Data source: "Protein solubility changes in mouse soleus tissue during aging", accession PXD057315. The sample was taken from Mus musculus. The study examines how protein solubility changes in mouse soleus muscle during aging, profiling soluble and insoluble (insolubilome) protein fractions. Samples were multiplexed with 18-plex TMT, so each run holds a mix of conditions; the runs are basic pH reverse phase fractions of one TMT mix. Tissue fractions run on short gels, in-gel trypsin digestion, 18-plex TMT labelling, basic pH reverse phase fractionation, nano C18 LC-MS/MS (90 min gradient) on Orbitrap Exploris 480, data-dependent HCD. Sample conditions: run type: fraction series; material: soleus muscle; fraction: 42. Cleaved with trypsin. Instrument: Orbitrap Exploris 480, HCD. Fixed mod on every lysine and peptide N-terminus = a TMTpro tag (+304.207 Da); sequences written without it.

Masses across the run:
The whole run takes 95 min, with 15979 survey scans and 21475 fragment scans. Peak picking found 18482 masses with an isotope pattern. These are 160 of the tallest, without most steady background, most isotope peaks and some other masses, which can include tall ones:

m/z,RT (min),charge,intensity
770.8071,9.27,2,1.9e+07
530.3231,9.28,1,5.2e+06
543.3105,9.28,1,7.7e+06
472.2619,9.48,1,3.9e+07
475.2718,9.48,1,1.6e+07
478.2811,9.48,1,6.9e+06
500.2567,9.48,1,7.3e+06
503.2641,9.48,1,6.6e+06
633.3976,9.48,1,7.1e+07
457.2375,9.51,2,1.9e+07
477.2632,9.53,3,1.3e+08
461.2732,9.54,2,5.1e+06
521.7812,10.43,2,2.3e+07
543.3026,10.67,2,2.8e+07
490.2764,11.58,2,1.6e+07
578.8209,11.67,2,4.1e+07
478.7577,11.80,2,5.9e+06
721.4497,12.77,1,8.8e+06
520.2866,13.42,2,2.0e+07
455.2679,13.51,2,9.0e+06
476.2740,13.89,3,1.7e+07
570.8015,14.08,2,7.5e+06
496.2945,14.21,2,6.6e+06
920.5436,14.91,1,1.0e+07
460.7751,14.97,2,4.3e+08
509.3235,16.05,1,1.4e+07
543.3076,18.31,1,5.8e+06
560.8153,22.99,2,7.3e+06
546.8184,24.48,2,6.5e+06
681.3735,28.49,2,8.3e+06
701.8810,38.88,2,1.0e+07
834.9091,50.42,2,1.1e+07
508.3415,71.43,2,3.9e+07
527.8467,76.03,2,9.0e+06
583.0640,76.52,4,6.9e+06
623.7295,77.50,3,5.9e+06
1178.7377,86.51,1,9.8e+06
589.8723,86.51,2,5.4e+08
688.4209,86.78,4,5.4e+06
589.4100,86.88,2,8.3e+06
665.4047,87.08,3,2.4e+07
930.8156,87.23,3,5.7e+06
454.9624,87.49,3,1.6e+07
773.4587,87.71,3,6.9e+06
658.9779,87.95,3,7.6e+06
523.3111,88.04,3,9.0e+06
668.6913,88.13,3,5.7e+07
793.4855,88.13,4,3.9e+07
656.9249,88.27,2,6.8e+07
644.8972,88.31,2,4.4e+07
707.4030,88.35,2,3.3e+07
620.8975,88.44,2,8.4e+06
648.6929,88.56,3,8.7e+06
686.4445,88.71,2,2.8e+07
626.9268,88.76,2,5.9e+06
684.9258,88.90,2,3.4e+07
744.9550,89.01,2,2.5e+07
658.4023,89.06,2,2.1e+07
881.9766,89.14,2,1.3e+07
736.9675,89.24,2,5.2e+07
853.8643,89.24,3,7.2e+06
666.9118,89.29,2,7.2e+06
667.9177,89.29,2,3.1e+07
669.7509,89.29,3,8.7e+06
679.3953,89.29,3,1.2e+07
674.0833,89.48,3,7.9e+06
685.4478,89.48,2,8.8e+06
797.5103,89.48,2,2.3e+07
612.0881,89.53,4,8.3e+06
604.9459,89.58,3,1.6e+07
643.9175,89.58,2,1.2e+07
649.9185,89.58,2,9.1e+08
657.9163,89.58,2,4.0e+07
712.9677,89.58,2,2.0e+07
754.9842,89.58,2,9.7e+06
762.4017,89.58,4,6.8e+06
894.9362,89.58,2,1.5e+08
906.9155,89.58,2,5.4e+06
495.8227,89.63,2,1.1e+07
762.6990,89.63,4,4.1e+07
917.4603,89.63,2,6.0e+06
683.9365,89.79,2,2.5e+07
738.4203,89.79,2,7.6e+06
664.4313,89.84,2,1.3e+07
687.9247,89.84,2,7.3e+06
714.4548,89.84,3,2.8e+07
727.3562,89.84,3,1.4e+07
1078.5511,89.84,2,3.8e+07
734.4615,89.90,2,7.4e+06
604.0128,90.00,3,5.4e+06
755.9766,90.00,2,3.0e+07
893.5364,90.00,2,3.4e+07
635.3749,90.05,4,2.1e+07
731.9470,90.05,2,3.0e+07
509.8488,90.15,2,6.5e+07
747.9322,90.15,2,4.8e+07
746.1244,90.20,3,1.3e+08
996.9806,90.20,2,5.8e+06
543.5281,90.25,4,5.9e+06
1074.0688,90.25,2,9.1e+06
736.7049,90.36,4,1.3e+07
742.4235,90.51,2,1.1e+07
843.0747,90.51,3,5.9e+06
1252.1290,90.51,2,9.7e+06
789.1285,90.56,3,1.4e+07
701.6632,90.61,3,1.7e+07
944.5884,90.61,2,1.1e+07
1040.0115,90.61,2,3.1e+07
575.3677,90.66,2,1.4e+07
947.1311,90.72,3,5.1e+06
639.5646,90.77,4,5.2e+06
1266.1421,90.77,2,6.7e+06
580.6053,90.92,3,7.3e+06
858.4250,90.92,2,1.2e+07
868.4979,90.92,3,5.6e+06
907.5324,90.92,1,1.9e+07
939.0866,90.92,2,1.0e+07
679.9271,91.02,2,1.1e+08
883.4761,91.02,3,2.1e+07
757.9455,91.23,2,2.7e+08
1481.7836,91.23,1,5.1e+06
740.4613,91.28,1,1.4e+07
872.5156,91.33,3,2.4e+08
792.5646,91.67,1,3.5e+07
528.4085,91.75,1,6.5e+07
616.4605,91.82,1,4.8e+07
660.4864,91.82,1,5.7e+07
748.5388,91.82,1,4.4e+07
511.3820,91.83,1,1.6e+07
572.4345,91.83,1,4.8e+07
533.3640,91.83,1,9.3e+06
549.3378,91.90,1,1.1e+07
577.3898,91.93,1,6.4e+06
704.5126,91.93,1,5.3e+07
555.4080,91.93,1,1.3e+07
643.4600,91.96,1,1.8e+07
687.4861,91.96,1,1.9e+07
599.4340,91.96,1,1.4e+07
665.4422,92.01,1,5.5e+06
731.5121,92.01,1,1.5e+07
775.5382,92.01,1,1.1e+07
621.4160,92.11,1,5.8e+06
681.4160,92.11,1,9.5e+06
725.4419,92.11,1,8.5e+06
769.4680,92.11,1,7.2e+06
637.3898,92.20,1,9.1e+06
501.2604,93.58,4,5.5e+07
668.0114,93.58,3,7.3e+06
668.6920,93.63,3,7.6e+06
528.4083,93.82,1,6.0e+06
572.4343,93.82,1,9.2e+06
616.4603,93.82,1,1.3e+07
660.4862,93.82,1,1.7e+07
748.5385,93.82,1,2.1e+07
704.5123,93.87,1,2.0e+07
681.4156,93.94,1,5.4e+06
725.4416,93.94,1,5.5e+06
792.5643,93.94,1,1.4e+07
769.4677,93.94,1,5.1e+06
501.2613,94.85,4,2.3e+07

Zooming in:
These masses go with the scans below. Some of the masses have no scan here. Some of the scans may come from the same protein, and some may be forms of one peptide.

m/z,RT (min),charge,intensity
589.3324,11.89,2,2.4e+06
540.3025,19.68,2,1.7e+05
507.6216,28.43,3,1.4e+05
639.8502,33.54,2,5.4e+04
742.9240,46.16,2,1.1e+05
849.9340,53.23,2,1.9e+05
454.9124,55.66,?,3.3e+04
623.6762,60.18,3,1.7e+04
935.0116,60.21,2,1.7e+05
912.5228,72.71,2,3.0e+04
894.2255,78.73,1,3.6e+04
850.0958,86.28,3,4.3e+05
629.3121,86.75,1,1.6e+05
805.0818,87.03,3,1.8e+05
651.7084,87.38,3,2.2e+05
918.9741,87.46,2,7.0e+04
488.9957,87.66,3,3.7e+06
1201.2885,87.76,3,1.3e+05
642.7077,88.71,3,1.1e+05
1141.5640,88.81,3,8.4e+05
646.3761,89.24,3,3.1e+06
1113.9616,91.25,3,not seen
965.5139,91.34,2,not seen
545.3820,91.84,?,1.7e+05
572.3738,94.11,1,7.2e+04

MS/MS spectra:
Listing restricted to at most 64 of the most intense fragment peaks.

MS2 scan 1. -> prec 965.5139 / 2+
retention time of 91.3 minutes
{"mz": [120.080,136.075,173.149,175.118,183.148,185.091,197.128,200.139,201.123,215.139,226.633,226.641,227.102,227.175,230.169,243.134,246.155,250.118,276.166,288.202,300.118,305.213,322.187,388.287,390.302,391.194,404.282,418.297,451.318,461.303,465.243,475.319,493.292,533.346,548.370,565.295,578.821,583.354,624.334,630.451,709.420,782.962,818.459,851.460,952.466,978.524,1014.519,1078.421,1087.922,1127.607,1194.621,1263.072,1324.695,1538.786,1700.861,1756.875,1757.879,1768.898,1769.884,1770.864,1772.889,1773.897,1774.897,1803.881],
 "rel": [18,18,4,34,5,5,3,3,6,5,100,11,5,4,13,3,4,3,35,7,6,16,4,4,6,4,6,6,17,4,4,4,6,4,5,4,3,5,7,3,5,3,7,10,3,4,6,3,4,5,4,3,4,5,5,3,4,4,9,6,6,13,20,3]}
Putative peptide: STMINYLLGLEDTR (confident)
From: Isoform 2 of Sarcalumenin (Srl, Q7TQ48-1) (or a close relative)
Peak identities: 276.166 y2, 175.118 y1, 136.075 imm Y, 305.213 intact tag, 851.460 b5, 624.334 b3, 1014.519 b6, 493.292 b2, 1538.786 y13, 1127.607 b7, 391.194 y3

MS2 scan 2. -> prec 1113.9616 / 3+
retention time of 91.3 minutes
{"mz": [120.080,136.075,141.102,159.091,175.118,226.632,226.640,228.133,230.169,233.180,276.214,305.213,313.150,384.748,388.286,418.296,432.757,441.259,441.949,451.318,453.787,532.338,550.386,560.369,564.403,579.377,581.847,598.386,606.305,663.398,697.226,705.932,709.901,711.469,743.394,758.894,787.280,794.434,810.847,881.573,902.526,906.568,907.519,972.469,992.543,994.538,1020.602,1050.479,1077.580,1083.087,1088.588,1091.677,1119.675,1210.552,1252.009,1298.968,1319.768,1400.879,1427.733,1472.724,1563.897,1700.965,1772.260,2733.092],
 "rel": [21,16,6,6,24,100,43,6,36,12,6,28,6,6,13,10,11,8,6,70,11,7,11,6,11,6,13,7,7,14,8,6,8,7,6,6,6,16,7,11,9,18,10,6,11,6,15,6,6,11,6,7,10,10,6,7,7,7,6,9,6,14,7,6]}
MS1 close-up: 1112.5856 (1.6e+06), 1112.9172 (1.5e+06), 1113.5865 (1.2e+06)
Putative peptide: FGGIDILVNNASAISLTNTLDTPTKR (fairly confident)
From: Hydroxysteroid dehydrogenase-like protein 2 (Hsdl2, Q2TPA8)
Peak identities: 305.213 intact tag, 175.118 y1, 120.080 imm F, 906.568 y5, 794.434 b5, 1020.602 b7, 453.787 y5(2+), 1119.675 b8, 907.519 b6, 1091.677 a8, 1563.897 y11

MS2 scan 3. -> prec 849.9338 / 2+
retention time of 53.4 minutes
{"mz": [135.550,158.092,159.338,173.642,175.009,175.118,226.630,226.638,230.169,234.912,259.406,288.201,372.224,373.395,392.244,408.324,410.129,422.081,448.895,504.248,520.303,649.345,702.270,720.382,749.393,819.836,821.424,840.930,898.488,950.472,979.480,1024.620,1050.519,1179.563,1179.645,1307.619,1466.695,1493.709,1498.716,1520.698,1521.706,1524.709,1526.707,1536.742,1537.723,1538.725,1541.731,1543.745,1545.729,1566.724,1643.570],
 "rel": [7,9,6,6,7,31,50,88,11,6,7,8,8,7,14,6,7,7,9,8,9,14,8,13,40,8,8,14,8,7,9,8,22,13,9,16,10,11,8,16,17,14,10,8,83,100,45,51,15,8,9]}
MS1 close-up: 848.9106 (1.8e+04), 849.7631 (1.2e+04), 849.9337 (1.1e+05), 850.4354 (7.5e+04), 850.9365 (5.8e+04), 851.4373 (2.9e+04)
Putative peptide: SQEATEGTMATLR (confident)
From: Obscurin (Obscn, A2AAJ9)
Peak identities: 749.393 y7, 175.118 y1, 1050.519 y10, 1307.619 y12, 649.345 b3, 840.930 parent-H2O(2+), 392.244 b1, 1179.563 y11, 720.382 b4, 979.480 y9, 158.092 y1-NH3, 520.303 b2, 821.424 b5, 288.201 y2, 372.224 y3-NH3, 950.472 b6

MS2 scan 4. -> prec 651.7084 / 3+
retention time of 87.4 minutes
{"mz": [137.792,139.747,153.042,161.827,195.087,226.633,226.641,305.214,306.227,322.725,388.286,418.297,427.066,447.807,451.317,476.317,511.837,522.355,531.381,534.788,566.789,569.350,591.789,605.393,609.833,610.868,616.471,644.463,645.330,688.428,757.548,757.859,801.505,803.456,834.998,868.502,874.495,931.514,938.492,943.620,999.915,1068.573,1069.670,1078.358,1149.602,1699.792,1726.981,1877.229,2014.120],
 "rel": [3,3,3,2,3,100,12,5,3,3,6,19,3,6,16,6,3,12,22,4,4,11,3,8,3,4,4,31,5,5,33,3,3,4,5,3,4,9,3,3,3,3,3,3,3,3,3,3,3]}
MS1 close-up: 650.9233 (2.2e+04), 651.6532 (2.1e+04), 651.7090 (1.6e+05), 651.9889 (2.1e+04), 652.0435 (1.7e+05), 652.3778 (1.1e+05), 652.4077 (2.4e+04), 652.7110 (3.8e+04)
Putative peptide: LLLLHGADM(+15.99)M(+15.99)AK (confident)
From: Ankyrin repeat domain-containing protein 2 (Ankrd2, Q9WV06)
Peak identities: 757.548 b4, 644.463 b3, 531.381 b2, 418.297 b1, 451.317 y1, 522.355 y2, 569.350 b8(2+), 605.393 y3-CH4SO, 476.317 b6(2+), 447.807 b5(2+), 305.214 intact tag, 616.471 a3, 511.837 b7(2+), 938.492 y6-CH4SO

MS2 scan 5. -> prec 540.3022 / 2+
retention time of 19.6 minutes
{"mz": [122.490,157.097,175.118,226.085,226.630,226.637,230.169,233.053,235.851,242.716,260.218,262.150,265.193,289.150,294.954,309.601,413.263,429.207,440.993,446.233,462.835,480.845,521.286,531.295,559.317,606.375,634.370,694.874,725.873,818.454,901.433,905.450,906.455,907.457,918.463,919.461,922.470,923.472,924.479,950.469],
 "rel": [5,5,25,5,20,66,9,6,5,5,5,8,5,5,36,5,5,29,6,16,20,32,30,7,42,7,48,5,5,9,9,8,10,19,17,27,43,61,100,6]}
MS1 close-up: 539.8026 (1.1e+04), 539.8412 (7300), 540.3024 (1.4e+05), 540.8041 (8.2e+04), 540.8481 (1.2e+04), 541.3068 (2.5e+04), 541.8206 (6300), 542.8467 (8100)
Putative peptide: SELPSSR (leaning)
From: Echinoderm microtubule-associated protein-like 2 (Eml2, Q7TNG5), if the peptide is right
Peak identities: 634.370 b3, 559.317 y5, 521.286 b2, 429.207 y4-NH3, 175.118 y1, 446.233 y4, 818.454 b5, 262.150 y2, 531.295 parent-H2O(2+), 606.375 a3

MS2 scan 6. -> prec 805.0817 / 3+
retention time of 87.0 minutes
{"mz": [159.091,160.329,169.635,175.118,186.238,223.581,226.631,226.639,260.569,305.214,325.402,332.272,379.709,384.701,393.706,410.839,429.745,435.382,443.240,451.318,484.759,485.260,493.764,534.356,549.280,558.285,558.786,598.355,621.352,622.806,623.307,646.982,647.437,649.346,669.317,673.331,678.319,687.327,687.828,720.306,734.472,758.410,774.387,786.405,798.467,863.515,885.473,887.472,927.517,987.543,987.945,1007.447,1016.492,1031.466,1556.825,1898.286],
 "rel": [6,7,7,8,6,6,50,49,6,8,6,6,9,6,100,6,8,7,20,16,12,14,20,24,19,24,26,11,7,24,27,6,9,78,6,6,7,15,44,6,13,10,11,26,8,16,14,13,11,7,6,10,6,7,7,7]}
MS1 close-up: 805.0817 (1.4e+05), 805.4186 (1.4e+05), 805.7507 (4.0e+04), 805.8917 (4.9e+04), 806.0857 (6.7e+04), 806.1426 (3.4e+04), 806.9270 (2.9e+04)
Putative peptide: ASGEHVTEEEIESLM(+15.99)K (confident)
From: Troponin C, skeletal muscle (Tnnc2, P20801)
Peak identities: 393.706 b5(2+), 649.346 b4, 623.307 b9(2+) isotope, 786.405 b5, 558.786 b8(2+) isotope, 622.806 b9(2+), 534.356 y2-CH4SO, 558.285 b8(2+), 443.240 b6(2+), 493.764 b7(2+), 549.280 b8-H2O(2+), 451.318 y1, 863.515 y5-CH4SO, 687.327 b10(2+), 885.473 b6, 485.260 b7-H2O(2+) isotope, 734.472 y4-CH4SO, 484.759 b7-H2O(2+), 927.517 y5, 598.355 y2, 758.410 a5, 647.437 y3-CH4SO, 798.467 y4, 305.214 intact tag, 621.352 a4, 678.319 b10-H2O(2+), 384.701 b5-H2O(2+)

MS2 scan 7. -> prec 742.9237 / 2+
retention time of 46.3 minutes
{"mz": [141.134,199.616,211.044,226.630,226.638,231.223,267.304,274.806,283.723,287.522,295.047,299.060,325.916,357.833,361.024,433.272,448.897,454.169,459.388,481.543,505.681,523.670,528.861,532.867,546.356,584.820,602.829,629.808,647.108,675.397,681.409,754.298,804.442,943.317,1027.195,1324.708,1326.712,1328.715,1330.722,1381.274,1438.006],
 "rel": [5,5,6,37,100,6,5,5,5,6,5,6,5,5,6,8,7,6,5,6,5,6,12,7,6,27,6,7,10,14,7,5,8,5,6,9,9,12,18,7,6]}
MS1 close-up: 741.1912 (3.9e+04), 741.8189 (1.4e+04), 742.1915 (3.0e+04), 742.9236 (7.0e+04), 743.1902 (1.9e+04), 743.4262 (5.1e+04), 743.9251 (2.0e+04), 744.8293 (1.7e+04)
Putative peptide: QLEEETK (fairly confident)
From: Myosin-8 (Myh8, P13542) (or a close relative)
Peak identities: 675.397 b3, 433.272 b1, 804.442 b4, 681.409 y3, 546.356 b2

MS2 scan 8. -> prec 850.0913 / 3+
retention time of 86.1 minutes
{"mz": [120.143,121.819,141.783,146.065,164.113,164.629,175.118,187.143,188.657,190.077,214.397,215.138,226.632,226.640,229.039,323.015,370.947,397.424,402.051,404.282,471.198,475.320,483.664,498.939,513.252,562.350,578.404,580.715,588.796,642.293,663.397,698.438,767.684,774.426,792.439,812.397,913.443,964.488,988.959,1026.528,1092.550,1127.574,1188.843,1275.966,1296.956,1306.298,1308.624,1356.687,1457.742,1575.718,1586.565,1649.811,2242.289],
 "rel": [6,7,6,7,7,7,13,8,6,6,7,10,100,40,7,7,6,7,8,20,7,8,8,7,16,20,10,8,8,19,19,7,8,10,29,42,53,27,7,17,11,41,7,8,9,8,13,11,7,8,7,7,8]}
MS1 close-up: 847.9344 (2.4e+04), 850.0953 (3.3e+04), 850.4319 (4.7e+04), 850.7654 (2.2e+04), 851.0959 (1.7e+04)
Putative peptide: VASTEGDQTDITLTGLESNHR (fairly confident)
From: Tenascin XB (Tnxb, A0A5F8MPH8)
Peak identities: 913.443 y8, 812.397 y7, 1127.574 y10, 792.439 b5, 964.488 b7, 562.350 b3, 404.282 b1, 642.293 y5, 663.397 b4, 1026.528 y9, 513.252 y4, 175.118 y1, 1308.624 b10, 1092.550 b8, 215.138 internal IT, 774.426 b5-H2O, 187.143 internal IT-CO, 475.320 b2

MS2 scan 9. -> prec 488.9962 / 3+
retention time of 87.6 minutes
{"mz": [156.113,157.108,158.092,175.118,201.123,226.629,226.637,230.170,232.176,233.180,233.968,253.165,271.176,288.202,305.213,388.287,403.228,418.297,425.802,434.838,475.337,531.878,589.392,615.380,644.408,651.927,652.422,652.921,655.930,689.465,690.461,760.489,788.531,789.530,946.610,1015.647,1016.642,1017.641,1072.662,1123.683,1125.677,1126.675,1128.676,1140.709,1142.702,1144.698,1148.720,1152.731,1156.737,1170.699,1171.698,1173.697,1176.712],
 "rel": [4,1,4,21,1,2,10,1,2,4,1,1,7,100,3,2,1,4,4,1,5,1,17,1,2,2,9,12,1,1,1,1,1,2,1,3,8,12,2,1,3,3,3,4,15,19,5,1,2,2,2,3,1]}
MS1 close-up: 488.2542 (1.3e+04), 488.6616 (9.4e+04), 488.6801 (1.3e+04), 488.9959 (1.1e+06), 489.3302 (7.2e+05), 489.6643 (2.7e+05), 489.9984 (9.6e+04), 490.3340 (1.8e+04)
Putative peptide: LKVLDLR (fairly confident); LKVIDLR (doubtful)
I/L variants: identical fragment masses.
From: Troponin I, slow skeletal muscle (Tnni1, Q9WUZ5) (or a close relative)
Peak identities, taking the likeliest candidate: 288.202 y2, 175.118 y1, 589.392 b5(2+), 271.176 y2-NH3, 475.337 b3(2+), 158.092 y1-NH3, 425.802 b2(2+), 418.297 b1, 305.213 intact tag, 531.878 b4(2+), 615.380 y5, 760.489 internal KVLD, 157.108 y1-H2O, 403.228 y3

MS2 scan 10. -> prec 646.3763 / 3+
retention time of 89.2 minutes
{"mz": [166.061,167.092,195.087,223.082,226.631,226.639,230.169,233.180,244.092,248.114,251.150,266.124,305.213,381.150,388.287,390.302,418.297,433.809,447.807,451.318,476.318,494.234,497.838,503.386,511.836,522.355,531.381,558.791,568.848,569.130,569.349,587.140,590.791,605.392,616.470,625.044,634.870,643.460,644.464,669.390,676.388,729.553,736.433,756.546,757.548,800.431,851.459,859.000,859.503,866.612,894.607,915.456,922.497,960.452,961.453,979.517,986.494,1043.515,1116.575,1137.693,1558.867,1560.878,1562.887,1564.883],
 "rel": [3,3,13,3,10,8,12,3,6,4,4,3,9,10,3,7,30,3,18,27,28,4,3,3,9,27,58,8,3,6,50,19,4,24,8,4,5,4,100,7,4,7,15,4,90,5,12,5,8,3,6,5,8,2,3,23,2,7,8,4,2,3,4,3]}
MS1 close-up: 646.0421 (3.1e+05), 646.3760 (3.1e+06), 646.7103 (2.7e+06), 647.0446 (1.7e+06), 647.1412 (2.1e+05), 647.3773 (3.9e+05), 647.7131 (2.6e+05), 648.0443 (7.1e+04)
Against scan 4, this peptide measures about 16.00 Da lighter. Recurring here: scan 4's b3, b4, b5(2+), b6(2+), b7(2+), b8(2+), y1 and y2.
Putative peptide: LLLLHGADMM(+15.99)AK (confident)
From: Ankyrin repeat domain-containing protein 2 (Ankrd2, Q9WV06)
Peak identities: 644.464 b3, 757.548 b4, 531.381 b2, 569.349 b8(2+), 418.297 b1, 476.318 b6(2+), 522.355 y2, 451.318 y1, 605.392 y3-CH4SO, 979.517 y7-CH4SO, 447.807 b5(2+), 736.433 y4-CH4SO, 195.087 internal HG, 851.459 y5-CH4SO, 381.150 internal HGAD, 511.836 b7(2+), 305.213 intact tag, 558.791 y8-CH4SO(2+), 1116.575 y8-CH4SO, 616.470 a3, 922.497 y6-CH4SO, 390.302 a1, 1043.515 y7, 729.553 a4, 669.390 y3, 894.607 b5, 244.092 internal GAD, 915.456 y5, 800.431 y4, 634.870 b9(2+), 590.791 y8(2+), 1137.693 b8, 251.150 internal LH, 625.044 parent-CH4SO(3+), 167.092 internal HG-CO, 266.124 internal HGA, 503.386 a2, 866.612 a5, 986.494 y6

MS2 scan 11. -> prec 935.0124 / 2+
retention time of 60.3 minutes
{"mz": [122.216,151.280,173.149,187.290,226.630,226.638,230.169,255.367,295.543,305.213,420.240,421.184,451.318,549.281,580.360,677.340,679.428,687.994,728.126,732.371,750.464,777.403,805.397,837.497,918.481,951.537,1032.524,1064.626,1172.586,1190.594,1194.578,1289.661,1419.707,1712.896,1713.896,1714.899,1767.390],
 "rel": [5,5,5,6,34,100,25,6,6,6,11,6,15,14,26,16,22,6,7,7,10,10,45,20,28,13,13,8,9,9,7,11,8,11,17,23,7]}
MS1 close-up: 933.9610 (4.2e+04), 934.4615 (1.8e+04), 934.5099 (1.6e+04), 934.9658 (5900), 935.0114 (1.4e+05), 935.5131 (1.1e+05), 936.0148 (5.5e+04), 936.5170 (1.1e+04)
Putative peptide: DEQQINSAVEK (confident)
From: Hydroxysteroid dehydrogenase-like protein 2 (Hsdl2, Q2TPA8)
Peak identities: 805.397 b4, 918.481 b5, 580.360 y2, 679.428 y3, 837.497 y5, 677.340 b3, 451.318 y1, 549.281 b2, 1032.524 b6, 951.537 y6, 420.240 b1, 1289.661 b9, 750.464 y4, 777.403 a4, 1190.594 b8, 1172.586 b8-H2O, 1064.626 y7, 305.213 intact tag

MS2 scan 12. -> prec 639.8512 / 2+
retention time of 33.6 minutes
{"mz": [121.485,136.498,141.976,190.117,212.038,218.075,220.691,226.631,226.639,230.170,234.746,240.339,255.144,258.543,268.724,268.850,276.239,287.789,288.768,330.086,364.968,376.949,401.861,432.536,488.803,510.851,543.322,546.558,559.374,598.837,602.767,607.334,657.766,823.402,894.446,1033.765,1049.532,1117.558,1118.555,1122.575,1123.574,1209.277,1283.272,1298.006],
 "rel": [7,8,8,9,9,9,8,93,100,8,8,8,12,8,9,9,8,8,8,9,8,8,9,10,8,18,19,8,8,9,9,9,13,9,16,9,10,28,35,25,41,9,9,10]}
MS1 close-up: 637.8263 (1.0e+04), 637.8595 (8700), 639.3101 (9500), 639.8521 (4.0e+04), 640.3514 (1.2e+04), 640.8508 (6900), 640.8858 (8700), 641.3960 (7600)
Putative peptide: GSSAESALPR (fairly confident)
From: Striated muscle-specific serine/threonine-protein kinase (Speg, Q62407)
Peak identities: 543.322 y5, 894.446 b7, 255.144 y2-NH3, 823.402 b6, 607.334 b4

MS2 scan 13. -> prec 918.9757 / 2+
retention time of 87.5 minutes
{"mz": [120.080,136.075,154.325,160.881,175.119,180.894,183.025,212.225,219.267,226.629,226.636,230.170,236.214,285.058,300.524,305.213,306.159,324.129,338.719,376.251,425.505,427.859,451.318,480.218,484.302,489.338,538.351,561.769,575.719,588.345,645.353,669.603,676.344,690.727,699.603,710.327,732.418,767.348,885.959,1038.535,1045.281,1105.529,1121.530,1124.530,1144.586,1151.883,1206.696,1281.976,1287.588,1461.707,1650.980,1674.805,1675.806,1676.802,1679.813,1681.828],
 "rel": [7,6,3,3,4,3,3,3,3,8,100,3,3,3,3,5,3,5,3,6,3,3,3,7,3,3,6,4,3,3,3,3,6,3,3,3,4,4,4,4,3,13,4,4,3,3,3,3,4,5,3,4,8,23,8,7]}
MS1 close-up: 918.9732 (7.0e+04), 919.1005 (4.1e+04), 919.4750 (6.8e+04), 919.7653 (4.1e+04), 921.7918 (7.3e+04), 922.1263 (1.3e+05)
Putative peptide: ALQDTQAEIQEMR (fairly confident)
From: Syncoilin (Sync, Q9EPM5)
Peak identities: 1105.529 y9, 376.251 b1, 676.344 y5, 1461.707 y12, 305.213 intact tag, 732.418 b4, 175.119 y1, 1144.586 b8-NH3, 306.159 y2, 489.338 b2

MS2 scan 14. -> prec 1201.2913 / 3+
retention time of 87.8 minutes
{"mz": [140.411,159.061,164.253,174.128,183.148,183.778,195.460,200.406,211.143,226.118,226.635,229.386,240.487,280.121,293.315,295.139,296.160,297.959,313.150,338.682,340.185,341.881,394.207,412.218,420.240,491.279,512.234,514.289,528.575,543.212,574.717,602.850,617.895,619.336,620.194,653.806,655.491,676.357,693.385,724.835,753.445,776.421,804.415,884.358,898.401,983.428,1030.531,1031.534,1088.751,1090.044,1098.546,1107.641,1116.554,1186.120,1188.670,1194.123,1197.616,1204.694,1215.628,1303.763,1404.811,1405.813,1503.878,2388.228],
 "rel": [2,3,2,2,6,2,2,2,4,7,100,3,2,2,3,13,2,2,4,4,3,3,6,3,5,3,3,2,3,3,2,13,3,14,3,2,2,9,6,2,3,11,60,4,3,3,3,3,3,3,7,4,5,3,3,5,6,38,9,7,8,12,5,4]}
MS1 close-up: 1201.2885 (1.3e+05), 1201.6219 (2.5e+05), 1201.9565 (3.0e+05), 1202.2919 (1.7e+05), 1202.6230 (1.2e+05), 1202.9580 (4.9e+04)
Putative peptide: DAQGQPQSVPIEGDENEVTVPGLESNRK (fairly confident)
From: Tenascin XB (Tnxb, A0A5F8MPH8)
Peak identities: 804.415 b5, 1204.694 y8, 619.336 b3, 295.139 internal PQS-H2O, 602.850 y8(2+), 1405.813 y10 isotope, 776.421 a5, 1215.628 b9, 676.357 b4, 1404.811 y10, 1098.546 b8-H2O, 1303.763 y9, 226.118 internal QP, 1197.616 b9-H2O, 183.148 internal PI-CO, 420.240 b1, 1116.554 b8, 1503.878 y11, 1194.123 y19(2+), 313.150 internal PQS, 211.143 internal PI, 1107.641 y7, 412.218 internal PQSV, 340.185 internal PIE, 491.279 b2, 512.234 internal PIEGD

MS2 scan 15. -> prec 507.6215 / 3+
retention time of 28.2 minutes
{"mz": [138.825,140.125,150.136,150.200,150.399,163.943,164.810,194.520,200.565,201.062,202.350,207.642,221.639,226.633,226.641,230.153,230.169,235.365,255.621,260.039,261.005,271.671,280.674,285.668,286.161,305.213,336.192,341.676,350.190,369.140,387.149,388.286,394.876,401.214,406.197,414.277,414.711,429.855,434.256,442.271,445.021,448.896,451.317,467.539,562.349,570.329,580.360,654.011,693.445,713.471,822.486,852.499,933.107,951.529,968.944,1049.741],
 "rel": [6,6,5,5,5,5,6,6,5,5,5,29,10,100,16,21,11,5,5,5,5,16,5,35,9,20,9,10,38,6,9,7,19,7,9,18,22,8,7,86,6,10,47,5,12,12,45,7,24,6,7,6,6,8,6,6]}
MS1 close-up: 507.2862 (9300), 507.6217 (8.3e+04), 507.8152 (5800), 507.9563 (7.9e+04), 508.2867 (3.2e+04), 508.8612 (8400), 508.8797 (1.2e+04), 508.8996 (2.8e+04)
Putative peptide: HQEELEK (confident)
From: Sodium channel protein type 4 subunit alpha (Scn4a, Q9ER60)
Peak identities: 442.271 b1, 451.317 y1, 580.360 y2, 350.190 b3(2+), 285.668 b2(2+), 693.445 y3, 414.711 b4(2+), 305.213 intact tag, 414.277 a1, 570.329 b2, 562.349 y2-H2O, 221.639 b1(2+), 341.676 b3-NH3(2+), 406.197 b4-NH3(2+), 387.149 internal QEE, 951.529 y5, 822.486 y4, 369.140 internal QEE-H2O

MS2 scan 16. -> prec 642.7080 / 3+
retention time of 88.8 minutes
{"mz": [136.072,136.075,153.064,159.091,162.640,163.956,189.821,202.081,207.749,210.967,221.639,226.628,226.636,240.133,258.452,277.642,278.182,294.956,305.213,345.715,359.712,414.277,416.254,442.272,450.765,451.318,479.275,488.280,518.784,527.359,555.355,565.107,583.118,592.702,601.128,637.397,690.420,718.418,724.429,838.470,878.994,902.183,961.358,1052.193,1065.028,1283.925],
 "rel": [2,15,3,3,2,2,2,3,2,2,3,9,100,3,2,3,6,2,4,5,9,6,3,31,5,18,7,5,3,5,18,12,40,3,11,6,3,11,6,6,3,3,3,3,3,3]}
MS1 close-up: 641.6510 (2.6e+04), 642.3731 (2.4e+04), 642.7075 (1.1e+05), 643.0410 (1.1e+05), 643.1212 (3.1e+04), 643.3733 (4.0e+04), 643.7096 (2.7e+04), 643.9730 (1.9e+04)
Putative peptide: HIYLSGINSWK (confident)
From: Carnitine O-palmitoyltransferase 1, muscle isoform (Cpt1b, Q924X2)
Peak identities: 442.272 b1, 555.355 b2, 451.318 y1, 136.075 imm Y, 718.418 b3, 359.712 b3(2+), 479.275 b6-H2O(2+), 637.397 y2, 724.429 y3, 278.182 b2(2+), 838.470 y4, 414.277 a1, 488.280 b6(2+), 450.765 b5-H2O(2+), 527.359 a2, 305.213 intact tag, 159.091 imm W, 690.420 a3, 416.254 b4(2+), 202.081 internal NS, 221.639 b1(2+)

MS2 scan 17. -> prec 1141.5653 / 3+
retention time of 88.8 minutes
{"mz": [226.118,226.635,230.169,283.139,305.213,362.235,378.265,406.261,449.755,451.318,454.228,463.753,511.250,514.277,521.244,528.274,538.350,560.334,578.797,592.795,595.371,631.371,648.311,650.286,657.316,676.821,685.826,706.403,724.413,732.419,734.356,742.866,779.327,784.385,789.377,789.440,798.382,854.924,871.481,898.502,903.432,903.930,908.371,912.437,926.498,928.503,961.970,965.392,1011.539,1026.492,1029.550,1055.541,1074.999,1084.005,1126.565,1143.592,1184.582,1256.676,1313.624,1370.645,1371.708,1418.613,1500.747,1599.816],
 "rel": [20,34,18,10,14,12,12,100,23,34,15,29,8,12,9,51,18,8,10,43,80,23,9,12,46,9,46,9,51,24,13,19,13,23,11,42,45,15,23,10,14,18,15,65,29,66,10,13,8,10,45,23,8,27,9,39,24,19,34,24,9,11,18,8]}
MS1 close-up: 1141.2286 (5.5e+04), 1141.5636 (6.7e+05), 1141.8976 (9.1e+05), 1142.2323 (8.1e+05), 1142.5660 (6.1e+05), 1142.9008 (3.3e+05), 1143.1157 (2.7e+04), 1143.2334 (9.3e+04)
Putative peptide: TPGATGHEEEGPQLDVEDLNTGFEGSK (confident)
From: Isoform 2 of Sarcalumenin (Srl, Q7TQ48-1)
Peak identities: 406.261 b1, 595.371 y3, 928.503 y6, 912.437 b15(2+), 528.274 b8(2+), 724.413 y4, 685.826 b11(2+), 657.316 b10(2+), 1029.550 y7, 798.382 b13(2+), 592.795 b9(2+), 789.440 b6, 1143.592 y8, 451.318 y1, 1313.624 b10, 926.498 b7, 463.753 b7(2+), 1084.005 b18(2+), 1370.645 b11, 1184.582 b9, 732.419 b5, 871.481 y5, 1055.541 b8, 631.371 b4, 226.118 internal PQ, 1256.676 y9, 1500.747 y11, 538.350 y2, 903.930 b15-NH3(2+), 454.228 internal PQLD, 854.924 b14(2+), 903.432 b15-H2O(2+), 305.213 intact tag, 734.356 b12(2+), 378.265 a1, 789.377 b13-H2O(2+), 961.970 b16(2+), 1026.492 b17(2+), 283.139 internal GPQ, 898.502 a7, 1371.708 y10, 676.821 b11-H2O(2+), 1126.565 y8-NH3, 706.403 y4-H2O, 521.244 internal PGATGH, 648.311 b10-H2O(2+), 1599.816 y12, 1011.539 y7-H2O, 1074.999 b18-H2O(2+), 560.334 b3

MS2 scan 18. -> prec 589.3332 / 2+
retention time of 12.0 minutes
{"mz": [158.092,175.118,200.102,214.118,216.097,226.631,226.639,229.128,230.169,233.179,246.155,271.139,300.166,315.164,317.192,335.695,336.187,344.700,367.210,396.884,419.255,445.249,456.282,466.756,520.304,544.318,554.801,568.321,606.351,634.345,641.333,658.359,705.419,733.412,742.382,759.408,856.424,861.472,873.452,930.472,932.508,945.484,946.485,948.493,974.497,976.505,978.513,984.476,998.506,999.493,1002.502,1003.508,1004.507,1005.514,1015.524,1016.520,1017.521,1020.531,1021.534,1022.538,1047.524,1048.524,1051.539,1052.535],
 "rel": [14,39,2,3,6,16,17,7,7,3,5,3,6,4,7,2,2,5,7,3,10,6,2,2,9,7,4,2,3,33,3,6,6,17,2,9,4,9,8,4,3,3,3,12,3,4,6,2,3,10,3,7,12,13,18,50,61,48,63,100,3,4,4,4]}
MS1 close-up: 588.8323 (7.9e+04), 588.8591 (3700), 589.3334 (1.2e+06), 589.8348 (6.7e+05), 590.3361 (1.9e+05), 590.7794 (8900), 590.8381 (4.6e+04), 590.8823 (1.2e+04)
Putative peptide: NTNVQAAR (confident)
From: Carnitine O-palmitoyltransferase 1, muscle isoform (Cpt1b, Q924X2)
Peak identities: 175.118 y1, 634.345 b3, 733.412 b4, 158.092 y1-NH3, 419.255 b1, 759.408 y7, 520.304 b2, 861.472 b5, 229.128 y2-NH3, 544.318 y5, 317.192 y3, 300.166 y3-NH3, 705.419 a4, 445.249 y4, 658.359 y6, 246.155 y2, 315.164 internal TNV, 606.351 a3, 641.333 y6-NH3, 932.508 b6, 271.139 internal QAA, 742.382 y7-NH3

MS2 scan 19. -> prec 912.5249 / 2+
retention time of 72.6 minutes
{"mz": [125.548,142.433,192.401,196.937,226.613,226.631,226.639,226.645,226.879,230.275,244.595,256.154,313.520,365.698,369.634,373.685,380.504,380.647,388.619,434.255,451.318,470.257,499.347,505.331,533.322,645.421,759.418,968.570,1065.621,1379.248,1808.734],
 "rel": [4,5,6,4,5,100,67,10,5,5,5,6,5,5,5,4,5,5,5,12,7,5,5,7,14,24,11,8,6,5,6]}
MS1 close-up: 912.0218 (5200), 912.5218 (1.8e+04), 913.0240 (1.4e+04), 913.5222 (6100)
Putative peptide: EVPEPPPEPPK (confident)
From: Ryanodine receptor 1 (Ryr1, E9PZQ0)
Peak identities: 645.421 y3, 533.322 b2, 434.255 b1, 759.418 b4, 968.570 y6, 505.331 a2, 451.318 y1, 1065.621 y7

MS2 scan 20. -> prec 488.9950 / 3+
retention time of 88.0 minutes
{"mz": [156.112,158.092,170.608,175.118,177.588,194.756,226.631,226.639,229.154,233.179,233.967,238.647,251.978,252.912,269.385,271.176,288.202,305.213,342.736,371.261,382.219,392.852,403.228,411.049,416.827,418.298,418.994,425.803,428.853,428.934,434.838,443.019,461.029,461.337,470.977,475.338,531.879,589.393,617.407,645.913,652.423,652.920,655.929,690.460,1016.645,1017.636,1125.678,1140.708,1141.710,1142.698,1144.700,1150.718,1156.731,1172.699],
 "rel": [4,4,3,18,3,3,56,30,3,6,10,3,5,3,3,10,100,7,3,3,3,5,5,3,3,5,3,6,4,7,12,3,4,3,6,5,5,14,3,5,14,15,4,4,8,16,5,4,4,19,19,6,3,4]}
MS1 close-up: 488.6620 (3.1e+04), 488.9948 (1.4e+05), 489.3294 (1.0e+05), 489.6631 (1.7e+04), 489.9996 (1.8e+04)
The same precursor as scan 9 and at about the same time. Shared peaks include that scan's b1, b2(2+), b3(2+), b4(2+), b5(2+), y1, y2 and y3.
Putative peptide: LKVLDLR (fairly confident); LKVIDLR (doubtful)
I/L variants: identical fragment masses.
From: Troponin I, slow skeletal muscle (Tnni1, Q9WUZ5) (or a close relative)
Peak identities, taking the likeliest candidate: 288.202 y2, 175.118 y1, 589.393 b5(2+), 271.176 y2-NH3, 305.213 intact tag, 425.803 b2(2+), 475.338 b3(2+), 403.228 y3, 531.879 b4(2+), 418.298 b1, 158.092 y1-NH3

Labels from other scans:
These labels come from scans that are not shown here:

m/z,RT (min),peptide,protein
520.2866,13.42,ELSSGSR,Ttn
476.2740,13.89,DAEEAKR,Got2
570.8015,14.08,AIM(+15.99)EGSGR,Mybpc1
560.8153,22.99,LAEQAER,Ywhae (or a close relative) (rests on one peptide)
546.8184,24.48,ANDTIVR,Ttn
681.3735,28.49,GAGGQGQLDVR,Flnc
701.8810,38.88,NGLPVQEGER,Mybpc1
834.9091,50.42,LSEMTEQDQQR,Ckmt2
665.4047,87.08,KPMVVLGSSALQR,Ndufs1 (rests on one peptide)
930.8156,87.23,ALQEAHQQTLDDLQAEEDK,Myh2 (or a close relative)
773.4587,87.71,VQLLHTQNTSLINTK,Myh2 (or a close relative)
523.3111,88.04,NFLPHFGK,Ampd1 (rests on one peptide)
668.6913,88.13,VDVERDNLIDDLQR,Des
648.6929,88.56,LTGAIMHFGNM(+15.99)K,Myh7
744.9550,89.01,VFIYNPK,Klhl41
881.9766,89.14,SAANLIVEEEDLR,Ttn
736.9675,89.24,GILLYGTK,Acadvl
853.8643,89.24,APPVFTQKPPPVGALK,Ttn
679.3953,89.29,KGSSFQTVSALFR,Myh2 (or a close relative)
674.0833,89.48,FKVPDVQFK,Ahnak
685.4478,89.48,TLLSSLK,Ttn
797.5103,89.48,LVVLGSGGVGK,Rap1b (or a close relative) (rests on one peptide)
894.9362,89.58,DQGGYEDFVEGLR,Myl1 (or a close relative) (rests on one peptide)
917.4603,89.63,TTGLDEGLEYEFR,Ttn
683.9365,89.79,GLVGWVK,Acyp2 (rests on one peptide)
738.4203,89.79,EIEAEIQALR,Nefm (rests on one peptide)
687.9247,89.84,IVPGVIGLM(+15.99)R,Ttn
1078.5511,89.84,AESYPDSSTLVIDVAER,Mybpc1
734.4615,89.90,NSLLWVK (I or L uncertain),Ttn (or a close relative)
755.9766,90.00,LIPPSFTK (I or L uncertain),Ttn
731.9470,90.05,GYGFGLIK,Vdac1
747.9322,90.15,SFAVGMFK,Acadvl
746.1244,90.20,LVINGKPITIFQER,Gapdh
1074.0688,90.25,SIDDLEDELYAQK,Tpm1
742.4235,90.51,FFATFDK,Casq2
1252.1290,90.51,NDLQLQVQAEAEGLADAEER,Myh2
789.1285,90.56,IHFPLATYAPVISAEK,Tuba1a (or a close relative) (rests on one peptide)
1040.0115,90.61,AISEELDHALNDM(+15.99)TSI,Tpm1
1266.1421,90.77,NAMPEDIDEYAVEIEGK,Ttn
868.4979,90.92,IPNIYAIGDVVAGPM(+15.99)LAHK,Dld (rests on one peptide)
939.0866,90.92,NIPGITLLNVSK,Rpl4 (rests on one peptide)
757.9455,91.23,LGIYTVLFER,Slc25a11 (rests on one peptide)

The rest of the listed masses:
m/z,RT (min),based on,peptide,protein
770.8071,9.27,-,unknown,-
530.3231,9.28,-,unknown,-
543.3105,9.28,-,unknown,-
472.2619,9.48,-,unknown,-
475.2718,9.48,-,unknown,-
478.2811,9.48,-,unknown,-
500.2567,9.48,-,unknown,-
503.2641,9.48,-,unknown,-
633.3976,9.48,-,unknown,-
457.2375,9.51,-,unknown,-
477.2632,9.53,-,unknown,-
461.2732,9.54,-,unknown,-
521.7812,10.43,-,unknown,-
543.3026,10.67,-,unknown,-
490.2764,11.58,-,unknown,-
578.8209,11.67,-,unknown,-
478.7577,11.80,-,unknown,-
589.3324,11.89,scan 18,NTNVQAAR,Cpt1b
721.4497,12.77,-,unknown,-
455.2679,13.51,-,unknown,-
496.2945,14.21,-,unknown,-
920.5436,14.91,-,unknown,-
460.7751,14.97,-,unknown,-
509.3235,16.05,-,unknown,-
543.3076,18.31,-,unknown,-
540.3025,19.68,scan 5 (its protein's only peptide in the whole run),SELPSSR (uncertain),"Eml2, if the peptide is right (rests on one peptide)"
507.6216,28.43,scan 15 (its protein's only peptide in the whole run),HQEELEK,Scn4a (rests on one peptide)
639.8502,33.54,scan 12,GSSAESALPR,Speg
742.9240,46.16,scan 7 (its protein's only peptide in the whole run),QLEEETK,Myh8 (or a close relative) (rests on one peptide)
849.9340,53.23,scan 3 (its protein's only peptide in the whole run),SQEATEGTMATLR,Obscn (rests on one peptide)
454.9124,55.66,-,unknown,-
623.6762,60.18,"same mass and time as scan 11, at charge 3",DEQQINSAVEK,Hsdl2
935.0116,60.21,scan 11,DEQQINSAVEK,Hsdl2
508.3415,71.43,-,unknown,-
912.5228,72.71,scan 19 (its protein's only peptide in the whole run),EVPEPPPEPPK,Ryr1 (rests on one peptide)
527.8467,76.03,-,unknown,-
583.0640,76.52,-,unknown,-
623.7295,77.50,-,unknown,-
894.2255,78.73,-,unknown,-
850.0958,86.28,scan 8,VASTEGDQTDITLTGLESNHR,Tnxb
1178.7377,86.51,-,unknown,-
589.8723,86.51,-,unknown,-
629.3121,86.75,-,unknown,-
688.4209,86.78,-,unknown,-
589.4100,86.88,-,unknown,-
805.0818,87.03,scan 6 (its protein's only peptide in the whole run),ASGEHVTEEEIESLM(+15.99)K,Tnnc2 (rests on one peptide)
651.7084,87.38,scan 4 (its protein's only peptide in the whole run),LLLLHGADM(+15.99)M(+15.99)AK,Ankrd2 (rests on one peptide)
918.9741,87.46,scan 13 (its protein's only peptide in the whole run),ALQDTQAEIQEMR,Sync (rests on one peptide)
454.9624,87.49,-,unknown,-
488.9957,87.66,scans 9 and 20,LKVLDLR,Tnni1 (or a close relative)
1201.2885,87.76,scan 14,DAQGQPQSVPIEGDENEVTVPGLESNRK,Tnxb
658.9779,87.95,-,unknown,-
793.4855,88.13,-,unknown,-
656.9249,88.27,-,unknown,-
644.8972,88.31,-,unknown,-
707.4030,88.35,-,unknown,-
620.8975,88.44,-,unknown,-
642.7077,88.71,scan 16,HIYLSGINSWK,Cpt1b
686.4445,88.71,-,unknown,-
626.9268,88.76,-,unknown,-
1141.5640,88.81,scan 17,TPGATGHEEEGPQLDVEDLNTGFEGSK,Srl
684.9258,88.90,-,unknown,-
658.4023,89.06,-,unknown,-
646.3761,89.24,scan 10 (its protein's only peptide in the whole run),LLLLHGADMM(+15.99)AK,Ankrd2 (rests on one peptide)
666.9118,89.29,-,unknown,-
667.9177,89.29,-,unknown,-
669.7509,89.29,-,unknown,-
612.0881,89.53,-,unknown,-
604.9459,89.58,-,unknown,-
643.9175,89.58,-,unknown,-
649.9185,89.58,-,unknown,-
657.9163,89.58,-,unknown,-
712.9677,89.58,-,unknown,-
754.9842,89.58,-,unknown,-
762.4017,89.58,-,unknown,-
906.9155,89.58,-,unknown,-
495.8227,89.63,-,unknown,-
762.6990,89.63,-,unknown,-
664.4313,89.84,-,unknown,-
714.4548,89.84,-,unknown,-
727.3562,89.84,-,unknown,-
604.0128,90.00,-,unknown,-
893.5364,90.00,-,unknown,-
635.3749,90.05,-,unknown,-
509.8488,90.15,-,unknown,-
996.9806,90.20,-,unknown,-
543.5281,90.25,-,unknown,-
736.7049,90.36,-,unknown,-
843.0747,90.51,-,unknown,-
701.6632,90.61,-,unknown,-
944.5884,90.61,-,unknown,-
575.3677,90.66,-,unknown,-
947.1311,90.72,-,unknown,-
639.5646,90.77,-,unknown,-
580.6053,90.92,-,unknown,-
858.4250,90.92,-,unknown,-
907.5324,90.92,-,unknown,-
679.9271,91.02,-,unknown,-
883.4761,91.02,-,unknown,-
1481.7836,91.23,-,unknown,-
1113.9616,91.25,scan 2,FGGIDILVNNASAISLTNTLDTPTKR,Hsdl2
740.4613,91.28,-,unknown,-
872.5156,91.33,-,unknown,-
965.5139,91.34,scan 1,STMINYLLGLEDTR,Srl (or a close relative)
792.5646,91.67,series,"likely a PEG-type polymer or detergent, in a series 44.026 Da apart in neutral mass",-
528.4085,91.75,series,"likely a PEG-type polymer or detergent, in a series 44.026 Da apart in neutral mass",-
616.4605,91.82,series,"likely a PEG-type polymer or detergent, in a series 44.026 Da apart in neutral mass",-
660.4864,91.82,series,"likely a PEG-type polymer or detergent, in a series 44.026 Da apart in neutral mass",-
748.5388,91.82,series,"likely a PEG-type polymer or detergent, in a series 44.026 Da apart in neutral mass",-
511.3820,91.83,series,"likely a PEG-type polymer or detergent, in a series 44.026 Da apart in neutral mass",-
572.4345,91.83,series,"likely a PEG-type polymer or detergent, in a series 44.026 Da apart in neutral mass",-
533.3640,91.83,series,"likely a PEG-type polymer or detergent, in a series 44.026 Da apart in neutral mass",-
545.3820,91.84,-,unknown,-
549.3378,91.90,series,"likely a PEG-type polymer or detergent, in a series 44.026 Da apart in neutral mass",-
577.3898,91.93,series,"likely a PEG-type polymer or detergent, in a series 44.026 Da apart in neutral mass",-
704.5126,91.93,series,"likely a PEG-type polymer or detergent, in a series 44.026 Da apart in neutral mass",-
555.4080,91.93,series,"likely a PEG-type polymer or detergent, in a series 44.026 Da apart in neutral mass",-
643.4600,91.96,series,"likely a PEG-type polymer or detergent, in a series 44.026 Da apart in neutral mass",-
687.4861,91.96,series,"likely a PEG-type polymer or detergent, in a series 44.026 Da apart in neutral mass",-
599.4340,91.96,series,"likely a PEG-type polymer or detergent, in a series 44.026 Da apart in neutral mass",-
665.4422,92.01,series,"likely a PEG-type polymer or detergent, in a series 44.026 Da apart in neutral mass",-
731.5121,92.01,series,"likely a PEG-type polymer or detergent, in a series 44.026 Da apart in neutral mass",-
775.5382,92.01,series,"likely a PEG-type polymer or detergent, in a series 44.026 Da apart in neutral mass",-
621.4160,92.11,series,"likely a PEG-type polymer or detergent, in a series 44.026 Da apart in neutral mass",-
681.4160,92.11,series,"likely a PEG-type polymer or detergent, in a series 44.026 Da apart in neutral mass",-
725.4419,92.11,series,"likely a PEG-type polymer or detergent, in a series 44.026 Da apart in neutral mass",-
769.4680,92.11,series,"likely a PEG-type polymer or detergent, in a series 44.026 Da apart in neutral mass",-
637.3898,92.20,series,"likely a PEG-type polymer or detergent, in a series 44.026 Da apart in neutral mass",-
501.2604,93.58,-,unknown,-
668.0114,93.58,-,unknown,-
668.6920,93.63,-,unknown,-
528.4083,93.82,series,"likely a PEG-type polymer or detergent, in a series 44.026 Da apart in neutral mass",-
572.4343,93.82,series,"likely a PEG-type polymer or detergent, in a series 44.026 Da apart in neutral mass",-
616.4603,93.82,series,"likely a PEG-type polymer or detergent, in a series 44.026 Da apart in neutral mass",-
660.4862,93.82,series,"likely a PEG-type polymer or detergent, in a series 44.026 Da apart in neutral mass",-
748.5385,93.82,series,"likely a PEG-type polymer or detergent, in a series 44.026 Da apart in neutral mass",-
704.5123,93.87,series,"likely a PEG-type polymer or detergent, in a series 44.026 Da apart in neutral mass",-
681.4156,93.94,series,"likely a PEG-type polymer or detergent, in a series 44.026 Da apart in neutral mass",-
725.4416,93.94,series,"likely a PEG-type polymer or detergent, in a series 44.026 Da apart in neutral mass",-
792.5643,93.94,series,"likely a PEG-type polymer or detergent, in a series 44.026 Da apart in neutral mass",-
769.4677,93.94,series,"likely a PEG-type polymer or detergent, in a series 44.026 Da apart in neutral mass",-
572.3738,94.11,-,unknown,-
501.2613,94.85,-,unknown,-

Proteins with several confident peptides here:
- Scans 1 and 17: 2 peptides of Isoform 2 of Sarcalumenin (Srl, Q7TQ48-1). These scans cover residues 407-433 and 544-557 of its 910 residues. 1 of the peptides could also come from a close relative.
- Scans 2 and 11: 2 peptides of Hydroxysteroid dehydrogenase-like protein 2 (Hsdl2, Q2TPA8). These scans cover residues 77-87 and 92-117 of its 490 residues.
- Scans 8 and 14: 2 peptides of Tenascin XB (Tnxb, A0A5F8MPH8). These scans cover residues 1520-1547 and 2243-2263 of its 4356 residues.
- Scans 16 and 18: 2 peptides of Carnitine O-palmitoyltransferase 1, muscle isoform (Cpt1b, Q924X2). These scans cover residues 30-40 and 266-273 of its 772 residues.